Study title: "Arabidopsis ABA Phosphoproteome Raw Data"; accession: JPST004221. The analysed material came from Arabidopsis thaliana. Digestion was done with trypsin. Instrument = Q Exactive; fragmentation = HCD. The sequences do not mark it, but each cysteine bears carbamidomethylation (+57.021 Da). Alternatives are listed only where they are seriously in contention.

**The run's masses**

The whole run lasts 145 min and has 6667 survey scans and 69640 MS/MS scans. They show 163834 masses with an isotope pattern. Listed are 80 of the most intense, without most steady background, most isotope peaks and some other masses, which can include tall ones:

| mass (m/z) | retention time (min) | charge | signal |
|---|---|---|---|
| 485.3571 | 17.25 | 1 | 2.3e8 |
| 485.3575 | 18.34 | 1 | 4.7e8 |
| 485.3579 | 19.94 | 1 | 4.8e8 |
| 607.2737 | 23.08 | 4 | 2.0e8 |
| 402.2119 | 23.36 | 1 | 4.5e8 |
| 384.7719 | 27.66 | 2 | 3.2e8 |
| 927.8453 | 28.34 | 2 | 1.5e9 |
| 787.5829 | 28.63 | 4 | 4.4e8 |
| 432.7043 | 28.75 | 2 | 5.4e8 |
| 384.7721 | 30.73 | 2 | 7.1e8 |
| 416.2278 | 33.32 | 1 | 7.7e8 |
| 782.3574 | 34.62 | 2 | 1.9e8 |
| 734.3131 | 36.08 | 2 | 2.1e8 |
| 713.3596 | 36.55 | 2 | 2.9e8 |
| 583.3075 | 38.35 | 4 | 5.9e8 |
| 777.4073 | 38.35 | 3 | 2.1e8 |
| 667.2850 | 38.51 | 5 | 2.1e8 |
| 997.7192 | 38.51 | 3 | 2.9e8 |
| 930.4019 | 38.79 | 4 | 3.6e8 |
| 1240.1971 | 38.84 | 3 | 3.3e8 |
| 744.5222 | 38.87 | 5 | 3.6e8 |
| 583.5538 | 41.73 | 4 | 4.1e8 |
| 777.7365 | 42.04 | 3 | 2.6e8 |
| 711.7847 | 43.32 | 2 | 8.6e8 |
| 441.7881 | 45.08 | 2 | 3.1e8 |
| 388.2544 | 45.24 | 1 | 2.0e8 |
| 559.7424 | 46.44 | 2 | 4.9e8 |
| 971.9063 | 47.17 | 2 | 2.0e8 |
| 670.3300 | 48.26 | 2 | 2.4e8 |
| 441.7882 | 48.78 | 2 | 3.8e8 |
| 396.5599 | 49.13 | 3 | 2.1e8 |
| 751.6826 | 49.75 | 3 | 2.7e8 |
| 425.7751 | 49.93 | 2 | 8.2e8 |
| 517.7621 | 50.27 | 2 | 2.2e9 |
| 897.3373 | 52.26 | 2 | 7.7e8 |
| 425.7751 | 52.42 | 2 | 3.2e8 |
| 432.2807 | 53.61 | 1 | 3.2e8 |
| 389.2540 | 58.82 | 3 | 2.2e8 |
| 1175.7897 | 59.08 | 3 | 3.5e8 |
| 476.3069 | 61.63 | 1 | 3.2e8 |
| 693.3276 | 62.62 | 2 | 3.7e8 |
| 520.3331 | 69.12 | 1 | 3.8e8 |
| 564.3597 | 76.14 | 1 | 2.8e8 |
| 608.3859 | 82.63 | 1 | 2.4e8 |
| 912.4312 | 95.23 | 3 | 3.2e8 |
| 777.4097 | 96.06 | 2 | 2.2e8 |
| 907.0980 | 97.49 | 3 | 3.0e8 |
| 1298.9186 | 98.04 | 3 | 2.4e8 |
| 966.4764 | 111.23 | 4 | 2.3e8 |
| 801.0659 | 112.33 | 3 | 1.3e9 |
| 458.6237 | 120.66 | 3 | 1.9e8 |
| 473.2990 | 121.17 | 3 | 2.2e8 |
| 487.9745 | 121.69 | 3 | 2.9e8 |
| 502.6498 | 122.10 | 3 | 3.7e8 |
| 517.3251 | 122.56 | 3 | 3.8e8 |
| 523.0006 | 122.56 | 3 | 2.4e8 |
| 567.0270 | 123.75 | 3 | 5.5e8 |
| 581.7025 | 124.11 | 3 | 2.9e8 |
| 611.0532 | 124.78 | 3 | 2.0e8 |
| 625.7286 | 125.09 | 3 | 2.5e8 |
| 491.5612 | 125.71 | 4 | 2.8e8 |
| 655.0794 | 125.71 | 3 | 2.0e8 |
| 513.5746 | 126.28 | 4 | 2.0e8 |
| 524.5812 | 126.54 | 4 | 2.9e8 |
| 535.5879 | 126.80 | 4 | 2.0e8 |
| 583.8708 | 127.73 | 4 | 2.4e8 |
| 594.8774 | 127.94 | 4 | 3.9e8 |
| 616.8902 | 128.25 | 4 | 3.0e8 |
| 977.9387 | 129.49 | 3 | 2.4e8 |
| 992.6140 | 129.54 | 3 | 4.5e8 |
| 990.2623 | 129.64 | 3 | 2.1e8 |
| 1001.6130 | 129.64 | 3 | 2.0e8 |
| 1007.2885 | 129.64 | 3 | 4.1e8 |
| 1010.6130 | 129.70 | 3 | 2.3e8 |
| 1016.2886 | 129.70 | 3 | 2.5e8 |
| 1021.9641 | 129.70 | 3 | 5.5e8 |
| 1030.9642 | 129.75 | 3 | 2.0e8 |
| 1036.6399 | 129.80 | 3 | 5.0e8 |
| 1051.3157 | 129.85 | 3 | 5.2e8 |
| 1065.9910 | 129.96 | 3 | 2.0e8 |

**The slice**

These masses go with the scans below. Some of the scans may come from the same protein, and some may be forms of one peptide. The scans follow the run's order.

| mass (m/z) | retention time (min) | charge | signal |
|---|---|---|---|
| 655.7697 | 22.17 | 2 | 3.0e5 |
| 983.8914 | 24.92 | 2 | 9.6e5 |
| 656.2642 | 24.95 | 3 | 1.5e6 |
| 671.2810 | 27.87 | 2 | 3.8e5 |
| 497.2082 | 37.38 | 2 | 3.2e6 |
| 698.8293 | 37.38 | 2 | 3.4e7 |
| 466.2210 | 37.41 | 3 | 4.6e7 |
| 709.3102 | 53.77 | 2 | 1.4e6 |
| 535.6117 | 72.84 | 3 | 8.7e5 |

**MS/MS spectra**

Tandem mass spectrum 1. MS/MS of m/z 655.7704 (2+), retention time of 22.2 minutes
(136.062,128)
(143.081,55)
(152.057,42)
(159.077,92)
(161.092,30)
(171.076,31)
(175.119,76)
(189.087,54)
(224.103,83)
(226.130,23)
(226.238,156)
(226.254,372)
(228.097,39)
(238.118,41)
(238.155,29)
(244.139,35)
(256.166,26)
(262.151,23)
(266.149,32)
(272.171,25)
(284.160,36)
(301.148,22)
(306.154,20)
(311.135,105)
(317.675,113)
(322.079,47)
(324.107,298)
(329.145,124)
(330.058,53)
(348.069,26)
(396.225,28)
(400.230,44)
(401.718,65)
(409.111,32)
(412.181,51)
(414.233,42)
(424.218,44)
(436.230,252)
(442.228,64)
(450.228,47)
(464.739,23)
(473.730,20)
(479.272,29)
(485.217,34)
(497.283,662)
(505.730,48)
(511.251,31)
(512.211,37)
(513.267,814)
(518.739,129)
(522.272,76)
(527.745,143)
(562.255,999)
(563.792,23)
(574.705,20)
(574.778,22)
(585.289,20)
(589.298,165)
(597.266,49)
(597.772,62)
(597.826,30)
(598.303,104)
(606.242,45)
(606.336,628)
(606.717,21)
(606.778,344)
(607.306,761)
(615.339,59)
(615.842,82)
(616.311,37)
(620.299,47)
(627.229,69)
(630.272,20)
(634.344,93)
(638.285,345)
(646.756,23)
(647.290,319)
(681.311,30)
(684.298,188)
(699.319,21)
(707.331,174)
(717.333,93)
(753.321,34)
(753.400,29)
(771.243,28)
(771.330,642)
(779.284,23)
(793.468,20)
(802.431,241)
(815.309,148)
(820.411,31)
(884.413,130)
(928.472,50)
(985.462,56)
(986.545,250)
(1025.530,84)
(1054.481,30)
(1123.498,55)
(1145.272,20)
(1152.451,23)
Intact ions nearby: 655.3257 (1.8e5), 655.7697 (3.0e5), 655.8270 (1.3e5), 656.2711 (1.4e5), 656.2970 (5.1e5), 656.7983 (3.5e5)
Leading candidate: SAS[+79.9663]TISSM[+15.9949]STSR - high
Protein: Neurofilament heavy protein (At1g70100, F4I3X3)
Marked peaks: y1 +R (175.119), y2 +S (262.151), y4 +ST (450.228), y5 +M[+15.9949] (597.266), y6 +S (684.298), y7 +S (771.330), y8 +I (884.413), y9 +T (985.462), y10 +S[+79.9663] (1152.451), b2 +SA (159.077), y2-H2O (244.139), y6-CH4SO (620.299), y7-CH4SO (707.331), y7-H2O (753.321), y8-CH4SO (820.411), y10-H3PO4 (1054.481), y10-H3PO4(2+) (527.745), b3-H3PO4 (228.097), b4-H3PO4 (329.145), b4-H2O (409.111), b5-H3PO4 (442.228), parent-H3PO4(2+) (606.778), parent-H2O(2+) (646.756)

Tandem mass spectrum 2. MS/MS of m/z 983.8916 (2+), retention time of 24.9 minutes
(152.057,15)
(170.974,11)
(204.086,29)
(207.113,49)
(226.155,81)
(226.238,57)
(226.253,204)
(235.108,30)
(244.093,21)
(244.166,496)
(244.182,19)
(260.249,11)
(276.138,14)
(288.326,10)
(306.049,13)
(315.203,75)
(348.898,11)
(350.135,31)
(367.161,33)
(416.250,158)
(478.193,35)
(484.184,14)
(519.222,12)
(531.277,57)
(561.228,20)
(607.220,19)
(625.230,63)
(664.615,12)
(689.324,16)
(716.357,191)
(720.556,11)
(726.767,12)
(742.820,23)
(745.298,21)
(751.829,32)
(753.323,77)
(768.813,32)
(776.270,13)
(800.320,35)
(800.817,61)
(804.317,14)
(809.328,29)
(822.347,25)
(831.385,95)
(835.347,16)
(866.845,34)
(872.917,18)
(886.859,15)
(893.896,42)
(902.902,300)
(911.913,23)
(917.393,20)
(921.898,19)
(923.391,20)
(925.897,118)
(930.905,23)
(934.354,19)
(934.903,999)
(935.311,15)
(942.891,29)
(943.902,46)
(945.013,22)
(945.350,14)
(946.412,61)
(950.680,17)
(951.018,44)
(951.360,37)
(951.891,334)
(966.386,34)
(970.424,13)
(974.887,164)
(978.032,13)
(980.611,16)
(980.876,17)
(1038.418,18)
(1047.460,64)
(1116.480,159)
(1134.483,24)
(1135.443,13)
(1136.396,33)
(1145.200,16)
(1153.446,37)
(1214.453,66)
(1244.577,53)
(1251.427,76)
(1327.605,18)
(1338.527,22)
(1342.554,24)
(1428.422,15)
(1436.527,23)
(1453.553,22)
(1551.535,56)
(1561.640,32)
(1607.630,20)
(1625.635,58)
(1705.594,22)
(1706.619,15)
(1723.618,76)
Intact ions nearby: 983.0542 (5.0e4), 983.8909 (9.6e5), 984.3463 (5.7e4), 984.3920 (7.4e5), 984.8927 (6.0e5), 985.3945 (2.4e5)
Leading candidate: SFDQM[+15.9949]KS[+79.9663]TDDGQDTAPK - very high
Protein: Neurofilament heavy protein (At1g70100, F4I3X3)
Marked peaks: y2 +PK (244.166), y3 +A (315.203), y4 +T (416.250), y5 +D (531.277), y7 +GQ (716.357), y8 +D (831.385), y9 +D (946.412), y10 +T (1047.460), y11 +S[+79.9663] (1214.453), y12 +K (1342.554), y13(2+) +M[+15.9949] (745.298), y14(2+) +Q (809.328), y15(2+) +D (866.845), b2 +SF (235.108), b3 +D (350.135), b4 +Q (478.193), b5 +M[+15.9949] (625.230), b6 +K (753.323), b9 +S[+79.9663]TD (1136.396), b10 +D (1251.427), b13 +GQD (1551.535), b13(2+) (776.270), b15 +TA (1723.618), y2-H2O (226.155), y11-H3PO4 (1116.480), y12-H3PO4 (1244.577), y14-H2O(2+) (800.320), y14-NH3(2+) (800.817), b5-CH4SO (561.228), b5-H2O (607.220), b6-CH4SO (689.324), b7-H3PO4 (822.347), b8-H3PO4 (923.391), b9-H3PO4 (1038.418), b10-H3PO4 (1153.446), b12-H3PO4 (1338.527), b13-H3PO4 (1453.553), b15-H3PO4 (1625.635), b15-H2O (1705.594), a2 (207.113), parent-H3PO4(2+) (934.903), parent-CH4SO(2+) (951.891), parent-H2O(2+) (974.887), int DQ (244.093), int M[+15.9949]K (276.138), int DQM[+15.9949]K (519.222)

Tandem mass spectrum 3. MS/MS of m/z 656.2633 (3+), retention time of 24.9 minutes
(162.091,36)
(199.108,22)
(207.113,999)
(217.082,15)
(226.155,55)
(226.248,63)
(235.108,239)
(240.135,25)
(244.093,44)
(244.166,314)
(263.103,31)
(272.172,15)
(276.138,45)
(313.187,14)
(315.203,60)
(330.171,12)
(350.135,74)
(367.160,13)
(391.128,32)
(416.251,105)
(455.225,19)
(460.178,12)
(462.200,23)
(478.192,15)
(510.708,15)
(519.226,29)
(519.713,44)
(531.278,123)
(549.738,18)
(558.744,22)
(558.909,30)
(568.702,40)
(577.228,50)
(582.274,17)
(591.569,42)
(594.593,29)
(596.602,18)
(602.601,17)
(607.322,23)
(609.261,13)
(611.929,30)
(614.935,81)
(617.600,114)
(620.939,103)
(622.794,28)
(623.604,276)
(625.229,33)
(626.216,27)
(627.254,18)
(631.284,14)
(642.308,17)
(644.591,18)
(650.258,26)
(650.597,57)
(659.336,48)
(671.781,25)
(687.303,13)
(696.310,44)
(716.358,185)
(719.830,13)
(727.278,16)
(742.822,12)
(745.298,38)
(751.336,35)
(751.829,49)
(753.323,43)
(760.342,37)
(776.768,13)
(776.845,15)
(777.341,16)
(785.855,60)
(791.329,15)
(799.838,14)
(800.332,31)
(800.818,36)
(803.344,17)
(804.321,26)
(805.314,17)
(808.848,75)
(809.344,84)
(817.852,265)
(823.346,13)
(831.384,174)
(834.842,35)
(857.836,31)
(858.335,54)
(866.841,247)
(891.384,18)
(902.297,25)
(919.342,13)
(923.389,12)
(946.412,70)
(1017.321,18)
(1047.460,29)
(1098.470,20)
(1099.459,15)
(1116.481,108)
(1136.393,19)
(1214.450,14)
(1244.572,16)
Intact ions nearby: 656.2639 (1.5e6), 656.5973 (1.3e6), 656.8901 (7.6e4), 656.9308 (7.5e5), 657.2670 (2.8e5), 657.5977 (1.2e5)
Same neutral mass as scan 2, in a different charge state and at about the same time. Shared peaks include that scan's y5, y7, y8, y9, y10, y11, y13(2+) and y15(2+).
Leading candidate: SFDQM[+15.9949]KS[+79.9663]TDDGQDTAPK - very high
Protein: Neurofilament heavy protein (At1g70100, F4I3X3)
Marked peaks: y2 +PK (244.166), y3 +A (315.203), y4 +T (416.251), y5 +D (531.278), y6 +Q (659.336), y6(2+) (330.171), y7 +G (716.358), y8 +D (831.384), y9 +D (946.412), y10 +T (1047.460), y11 +S[+79.9663] (1214.450), y12(2+) +K (671.781), y13(2+) +M[+15.9949] (745.298), y15(2+) +DQ (866.841), y16(3+) +F (627.254), b2 +SF (235.108), b3 +D (350.135), b4 +Q (478.192), b5 +M[+15.9949] (625.229), b6 +K (753.323), b9 +S[+79.9663]TD (1136.393), b9(2+) (568.702), b10(2+) +D (626.216), y2-H2O (226.155), y6-NH3 (642.308), y11-H3PO4 (1116.481), y11-H3PO4(2+) (558.744), y12-H3PO4 (1244.572), y12-H3PO4(2+) (622.794), y13-H3PO4(2+) (696.310), y14-H3PO4(2+) (760.342), y14-NH3(2+) (800.818), y15-H3PO4(2+) (817.852), y15-CH4SO(2+) (834.842), y15-H2O(2+) (857.836), y15-NH3(2+) (858.335), y16-H3PO4(2+) (891.384), b8-H3PO4 (923.389), b8-H3PO4(2+) (462.200), b9-H3PO4(2+) (519.713), b10-H3PO4(2+) (577.228), b13-H3PO4(2+) (727.278), a2 (207.113), parent-H3PO4(3+) (623.604), parent-H2O(3+) (650.258), int TD (217.082), int DQ (244.093), int FD (263.103), int M[+15.9949]K (276.138), int DQM[+15.9949] (391.128), int DQM[+15.9949]K (519.226), parent-H2O(3+)+i (650.597)

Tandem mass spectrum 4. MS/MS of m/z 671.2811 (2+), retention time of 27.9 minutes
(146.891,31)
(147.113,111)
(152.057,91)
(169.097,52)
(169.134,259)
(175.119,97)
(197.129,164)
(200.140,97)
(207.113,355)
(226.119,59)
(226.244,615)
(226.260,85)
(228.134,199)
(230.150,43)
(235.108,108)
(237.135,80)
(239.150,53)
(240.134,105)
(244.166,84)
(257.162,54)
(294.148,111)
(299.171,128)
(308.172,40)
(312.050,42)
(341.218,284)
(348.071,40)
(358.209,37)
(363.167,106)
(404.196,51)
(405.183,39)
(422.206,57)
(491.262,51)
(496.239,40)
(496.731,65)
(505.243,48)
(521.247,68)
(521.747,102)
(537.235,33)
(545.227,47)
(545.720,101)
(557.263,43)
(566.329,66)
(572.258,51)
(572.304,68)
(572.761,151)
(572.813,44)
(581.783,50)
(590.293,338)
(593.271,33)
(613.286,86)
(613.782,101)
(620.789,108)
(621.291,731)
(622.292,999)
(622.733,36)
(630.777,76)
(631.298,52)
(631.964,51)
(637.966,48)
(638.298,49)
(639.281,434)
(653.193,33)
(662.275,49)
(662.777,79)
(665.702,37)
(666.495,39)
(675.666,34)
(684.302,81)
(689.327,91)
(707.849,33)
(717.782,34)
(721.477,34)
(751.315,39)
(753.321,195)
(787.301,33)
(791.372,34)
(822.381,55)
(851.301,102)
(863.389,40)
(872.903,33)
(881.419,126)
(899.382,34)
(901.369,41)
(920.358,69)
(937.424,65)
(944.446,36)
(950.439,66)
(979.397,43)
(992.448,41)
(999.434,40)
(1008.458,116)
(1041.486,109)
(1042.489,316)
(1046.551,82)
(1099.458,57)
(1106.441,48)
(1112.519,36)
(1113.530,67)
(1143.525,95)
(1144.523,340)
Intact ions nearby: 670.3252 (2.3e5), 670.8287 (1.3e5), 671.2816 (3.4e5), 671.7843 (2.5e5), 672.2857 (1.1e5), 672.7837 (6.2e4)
Leading candidate: SFQKS[+79.9663]FDQM[+15.9949]K - very high
Protein: Neurofilament heavy protein (At1g70100, F4I3X3)
Marked peaks: y1 +K (147.113), y2 +M[+15.9949] (294.148), y3 +Q (422.206), y4 +D (537.235), y5 +F (684.302), y6 +S[+79.9663] (851.301), y7 +K (979.397), b2 +SF (235.108), b3 +Q (363.167), b4 +K (491.262), b7 +S[+79.9663]FD (920.358), y2-CH4SO (230.150), y3-CH4SO (358.209), y3-H2O (404.196), y3-NH3 (405.183), y6-H3PO4 (753.321), y6-CH4SO (787.301), y7-H3PO4 (881.419), y8-H3PO4(2+) (505.243), y8-H2O(2+) (545.227), y8-NH3(2+) (545.720), b7-H3PO4 (822.381), b8-H3PO4 (950.439), a2 (207.113), parent-H3PO4(2+) (622.292), parent-CH4SO(2+) (639.281), parent-H2O(2+) (662.275)

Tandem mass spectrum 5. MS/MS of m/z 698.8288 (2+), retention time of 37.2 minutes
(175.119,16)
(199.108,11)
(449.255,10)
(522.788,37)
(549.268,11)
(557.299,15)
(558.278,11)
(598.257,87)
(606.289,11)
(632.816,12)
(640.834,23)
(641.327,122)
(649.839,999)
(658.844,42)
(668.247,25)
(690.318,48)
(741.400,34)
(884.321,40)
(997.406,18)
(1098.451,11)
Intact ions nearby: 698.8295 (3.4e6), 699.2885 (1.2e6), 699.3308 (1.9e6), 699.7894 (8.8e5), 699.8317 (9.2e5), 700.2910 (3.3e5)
Leading candidate: NAS[+79.9663]FRPNIQNR - very high
Protein: Neurofilament heavy protein (At1g70100, F4I3X3)
Marked peaks: y1 +R (175.119), y6 (741.400), y7(2+) +R (449.255), y8(2+) +F (522.788), y9(2+) +S[+79.9663] (606.289), y9-H3PO4(2+) (557.299), b5-H3PO4 (558.278), parent-H3PO4(2+) (649.839), parent-NH3(2+) (690.318)

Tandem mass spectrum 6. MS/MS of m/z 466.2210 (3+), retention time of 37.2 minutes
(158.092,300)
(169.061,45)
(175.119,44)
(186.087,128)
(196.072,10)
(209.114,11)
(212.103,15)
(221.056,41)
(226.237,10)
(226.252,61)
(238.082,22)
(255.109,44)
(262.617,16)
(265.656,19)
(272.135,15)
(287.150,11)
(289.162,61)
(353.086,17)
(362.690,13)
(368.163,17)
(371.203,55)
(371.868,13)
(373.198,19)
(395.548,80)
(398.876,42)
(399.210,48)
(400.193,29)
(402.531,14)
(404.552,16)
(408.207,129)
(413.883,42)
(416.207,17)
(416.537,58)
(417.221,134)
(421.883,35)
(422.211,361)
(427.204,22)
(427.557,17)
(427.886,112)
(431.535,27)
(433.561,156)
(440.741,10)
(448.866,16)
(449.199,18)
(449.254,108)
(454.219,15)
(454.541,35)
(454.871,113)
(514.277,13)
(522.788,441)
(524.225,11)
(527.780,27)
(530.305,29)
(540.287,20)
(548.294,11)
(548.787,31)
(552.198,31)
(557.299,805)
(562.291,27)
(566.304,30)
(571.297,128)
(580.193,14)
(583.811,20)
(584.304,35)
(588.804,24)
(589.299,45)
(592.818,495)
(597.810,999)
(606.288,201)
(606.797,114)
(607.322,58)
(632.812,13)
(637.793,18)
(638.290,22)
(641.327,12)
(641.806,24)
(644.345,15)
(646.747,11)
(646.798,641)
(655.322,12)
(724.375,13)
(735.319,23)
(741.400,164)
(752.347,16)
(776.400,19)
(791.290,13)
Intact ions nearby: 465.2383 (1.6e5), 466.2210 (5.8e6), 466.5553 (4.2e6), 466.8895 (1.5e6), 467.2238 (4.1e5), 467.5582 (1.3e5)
The same neutral mass as scan 5, in a different charge state and at about the same time. Shared peaks include that scan's y1, y6, y7(2+), y8(2+) and y9(2+).
Leading candidate: NAS[+79.9663]FRPNIQNR - very high
Protein: Neurofilament heavy protein (At1g70100, F4I3X3)
Marked peaks: y1 +R (175.119), y2 +N (289.162), y3 +Q (417.221), y3(2+) (209.114), y4 +I (530.305), y4(2+) (265.656), y5 +N (644.345), y6 +P (741.400), y6(2+) (371.203), y7(2+) +R (449.254), y8(2+) +F (522.788), y9(2+) +S[+79.9663] (606.288), y10(2+) +A (641.806), b2 +NA (186.087), b3 +S[+79.9663] (353.086), y2-NH3 (272.135), y3-H2O (399.210), y3-NH3 (400.193), y6-NH3 (724.375), y6-NH3(2+) (362.690), y7-NH3(2+) (440.741), y8-NH3(2+) (514.277), y9-H3PO4(2+) (557.299), y10-H3PO4(2+) (592.818), b2-NH3 (169.061), b3-H3PO4 (255.109), a2 (158.092), parent-H3PO4(3+) (433.561), int PN (212.103)

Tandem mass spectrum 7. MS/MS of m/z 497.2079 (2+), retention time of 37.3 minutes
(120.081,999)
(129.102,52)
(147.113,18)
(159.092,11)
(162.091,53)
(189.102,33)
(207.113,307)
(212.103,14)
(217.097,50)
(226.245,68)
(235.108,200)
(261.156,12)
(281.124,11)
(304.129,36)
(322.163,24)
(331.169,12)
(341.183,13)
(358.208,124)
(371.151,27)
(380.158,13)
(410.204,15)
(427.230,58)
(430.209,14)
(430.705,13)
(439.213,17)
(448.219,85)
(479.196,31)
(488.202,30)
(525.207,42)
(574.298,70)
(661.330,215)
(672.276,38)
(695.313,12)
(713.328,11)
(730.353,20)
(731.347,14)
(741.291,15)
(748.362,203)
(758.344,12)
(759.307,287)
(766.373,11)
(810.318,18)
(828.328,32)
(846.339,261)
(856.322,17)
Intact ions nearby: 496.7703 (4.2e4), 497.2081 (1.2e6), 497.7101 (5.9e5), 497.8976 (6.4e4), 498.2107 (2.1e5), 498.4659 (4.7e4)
Leading candidate: FSSFS[+79.9663]PNK - very high
Protein: Neurofilament heavy protein (At1g70100, F4I3X3)
Marked peaks: y1 +K (147.113), y2 +N (261.156), y3 +P (358.208), y4 +S[+79.9663] (525.207), y5 +F (672.276), y6 +S (759.307), y6(2+) (380.158), y7 +S (846.339), b2 +FS (235.108), y1-H2O (129.102), y3-NH3 (341.183), y4-H3PO4 (427.230), y5-H3PO4 (574.298), y6-H3PO4 (661.330), y6-H2O (741.291), y6-H3PO4(2+) (331.169), y6-H2O(2+) (371.151), y7-H3PO4 (748.362), y7-H2O (828.328), b2-H2O (217.097), b3-H2O (304.129), a2 (207.113), parent-H3PO4(2+) (448.219), parent-H2O(2+) (488.202), int PN (212.103), imm. F (120.081)

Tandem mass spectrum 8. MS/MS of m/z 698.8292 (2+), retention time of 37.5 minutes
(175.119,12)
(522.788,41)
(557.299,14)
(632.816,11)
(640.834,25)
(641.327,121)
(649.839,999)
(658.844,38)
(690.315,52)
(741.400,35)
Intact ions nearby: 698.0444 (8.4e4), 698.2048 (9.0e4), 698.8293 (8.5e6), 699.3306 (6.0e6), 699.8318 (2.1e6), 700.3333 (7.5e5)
Same precursor as scan 5 and at about the same time. Recurring here: that scan's y1, y6 and y8(2+).
Leading candidate: NAS[+79.9663]FRPNIQNR - high
Protein: Neurofilament heavy protein (At1g70100, F4I3X3)
Marked peaks: y1 +R (175.119), y6 (741.400), y8(2+) +FR (522.788), y9-H3PO4(2+) (557.299), parent-H3PO4(2+) (649.839), parent-NH3(2+) (690.315)

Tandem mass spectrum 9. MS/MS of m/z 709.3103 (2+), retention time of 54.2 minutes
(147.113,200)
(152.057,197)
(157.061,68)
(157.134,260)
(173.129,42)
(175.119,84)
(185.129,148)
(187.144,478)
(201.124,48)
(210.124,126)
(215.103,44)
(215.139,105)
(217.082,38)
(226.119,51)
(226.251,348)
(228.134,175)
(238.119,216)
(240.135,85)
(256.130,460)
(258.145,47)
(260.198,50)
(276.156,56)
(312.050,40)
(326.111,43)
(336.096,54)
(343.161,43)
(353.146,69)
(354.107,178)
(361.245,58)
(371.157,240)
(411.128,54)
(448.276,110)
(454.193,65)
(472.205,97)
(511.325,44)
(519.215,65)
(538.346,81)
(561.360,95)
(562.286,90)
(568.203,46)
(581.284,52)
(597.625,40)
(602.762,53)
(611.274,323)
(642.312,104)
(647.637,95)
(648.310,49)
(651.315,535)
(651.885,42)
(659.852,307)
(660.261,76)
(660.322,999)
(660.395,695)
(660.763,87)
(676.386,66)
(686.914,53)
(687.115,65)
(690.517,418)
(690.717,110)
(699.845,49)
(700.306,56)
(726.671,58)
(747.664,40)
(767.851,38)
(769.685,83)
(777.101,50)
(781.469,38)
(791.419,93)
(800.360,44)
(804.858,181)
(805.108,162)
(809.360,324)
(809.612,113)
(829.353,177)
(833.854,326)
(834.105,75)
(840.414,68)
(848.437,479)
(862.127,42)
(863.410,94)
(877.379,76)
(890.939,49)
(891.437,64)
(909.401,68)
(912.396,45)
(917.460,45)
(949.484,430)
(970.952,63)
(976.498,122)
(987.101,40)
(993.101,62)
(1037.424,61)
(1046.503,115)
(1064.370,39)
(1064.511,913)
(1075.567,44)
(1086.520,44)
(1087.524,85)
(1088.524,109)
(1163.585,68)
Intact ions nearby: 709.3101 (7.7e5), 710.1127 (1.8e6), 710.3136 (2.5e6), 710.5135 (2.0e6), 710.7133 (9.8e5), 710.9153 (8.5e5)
Leading candidate: S[+79.9663]SVDTGDDLSTLK - moderate; or SS[+79.9663]VDTGDDLSTLK - very low
Same sequence; the site is what is uncertain.
Protein: Neurofilament heavy protein (At1g70100, F4I3X3)
Marked peaks (first sequence): y1 +K (147.113), y2 +L (260.198), y3 +T (361.245), y4 +S (448.276), y5 +L (561.360), y6 +D (676.386), y7 +D (791.419), y8 +G (848.437), y9 +T (949.484), y10 +D (1064.511), y11 +V (1163.585), b3 +S[+79.9663]SV (354.107), y10-H2O (1046.503), b2-H3PO4 (157.061), b3-H3PO4 (256.130), b3-H2O (336.096), b4-H3PO4 (371.157), b5-H3PO4 (472.205), a3 (326.111), parent-H3PO4(2+) (660.322), parent-H2O(2+) (700.306)

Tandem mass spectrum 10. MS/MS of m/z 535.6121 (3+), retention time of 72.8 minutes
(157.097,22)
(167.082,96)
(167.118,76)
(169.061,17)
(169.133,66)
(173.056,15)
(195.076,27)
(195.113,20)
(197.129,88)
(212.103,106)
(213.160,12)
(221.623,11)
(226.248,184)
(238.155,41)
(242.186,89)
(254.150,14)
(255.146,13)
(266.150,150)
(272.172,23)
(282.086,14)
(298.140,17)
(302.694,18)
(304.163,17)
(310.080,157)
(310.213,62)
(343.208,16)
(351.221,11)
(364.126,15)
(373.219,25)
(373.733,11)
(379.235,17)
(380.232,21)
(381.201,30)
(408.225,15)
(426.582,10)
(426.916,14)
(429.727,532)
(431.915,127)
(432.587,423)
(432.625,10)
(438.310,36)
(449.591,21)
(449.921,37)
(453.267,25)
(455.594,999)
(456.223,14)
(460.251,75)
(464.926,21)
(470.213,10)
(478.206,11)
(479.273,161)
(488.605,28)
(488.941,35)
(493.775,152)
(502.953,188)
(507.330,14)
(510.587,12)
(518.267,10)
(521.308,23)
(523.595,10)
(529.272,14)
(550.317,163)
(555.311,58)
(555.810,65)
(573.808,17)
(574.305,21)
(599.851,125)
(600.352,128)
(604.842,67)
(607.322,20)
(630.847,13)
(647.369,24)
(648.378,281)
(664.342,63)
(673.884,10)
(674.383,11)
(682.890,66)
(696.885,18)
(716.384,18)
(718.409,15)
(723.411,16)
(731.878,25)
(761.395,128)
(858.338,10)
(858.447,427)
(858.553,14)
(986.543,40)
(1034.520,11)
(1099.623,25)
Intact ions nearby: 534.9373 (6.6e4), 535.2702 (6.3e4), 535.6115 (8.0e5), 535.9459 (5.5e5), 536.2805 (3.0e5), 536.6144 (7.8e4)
Leading candidate: AAS[+79.9663]PVLKPPGFSTPR - very high
Protein: Neurofilament heavy protein (At1g70100, F4I3X3)
Marked peaks: y2 +PR (272.172), y3 +T (373.219), y4 +S (460.251), y5 +F (607.322), y5(2+) (304.163), y6 +G (664.342), y7 +P (761.395), y7(2+) (381.201), y8 +P (858.447), y8(2+) (429.727), y9 +K (986.543), y9(2+) (493.775), y10 +L (1099.623), y10(2+) (550.317), y11(2+) +V (599.851), y12(2+) +P (648.378), y12(3+) (432.587), y13(2+) +S[+79.9663] (731.878), b3 +AAS[+79.9663] (310.080), y2-NH3 (255.146), y4-H2O(2+) (221.623), y13-H3PO4(2+) (682.890), y14-H3PO4(2+) (718.409), b3-H3PO4 (212.103), b5-H3PO4 (408.225), b6-H3PO4 (521.308), b8-H3PO4(2+) (373.733), a3 (282.086), parent-H3PO4(3+) (502.953), int PP-CO (167.118), int PV-CO (169.133), int PP (195.113), int PV (197.129), int VL (213.160), int LK (242.186), int PVL (310.213), int S[+79.9663]PV (364.126), int KPPG (380.232), int PVLK (438.310), y11(2+)+i (600.352)

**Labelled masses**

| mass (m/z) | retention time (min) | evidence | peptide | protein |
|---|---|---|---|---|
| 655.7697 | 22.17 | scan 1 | SAS[+79.9663]TISSM[+15.9949]STSR | Neurofilament heavy protein (F4I3X3) |
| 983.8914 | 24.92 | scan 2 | SFDQM[+15.9949]KS[+79.9663]TDDGQDTAPK | Neurofilament heavy protein (F4I3X3) |
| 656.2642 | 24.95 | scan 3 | SFDQM[+15.9949]KS[+79.9663]TDDGQDTAPK | Neurofilament heavy protein (F4I3X3) |
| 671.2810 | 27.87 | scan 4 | SFQKS[+79.9663]FDQM[+15.9949]K | Neurofilament heavy protein (F4I3X3) |
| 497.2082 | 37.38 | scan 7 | FSSFS[+79.9663]PNK | Neurofilament heavy protein (F4I3X3) |
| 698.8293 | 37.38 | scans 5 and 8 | NAS[+79.9663]FRPNIQNR | Neurofilament heavy protein (F4I3X3) |
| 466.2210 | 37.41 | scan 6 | NAS[+79.9663]FRPNIQNR | Neurofilament heavy protein (F4I3X3) |
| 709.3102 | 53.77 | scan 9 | S[+79.9663]SVDTGDDLSTLK (site uncertain) | Neurofilament heavy protein (F4I3X3) |
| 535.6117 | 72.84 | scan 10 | AAS[+79.9663]PVLKPPGFSTPR | Neurofilament heavy protein (F4I3X3) |

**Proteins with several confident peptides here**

- Scans 1, 2, 3, 4, 5, 6, 7, 8, 9 and 10: 7 peptides of Neurofilament heavy protein (At1g70100, F4I3X3). These scans cover residues 44-51, 97-107, 168-180, 287-301, 305-316 and 378-398 of its 504 residues.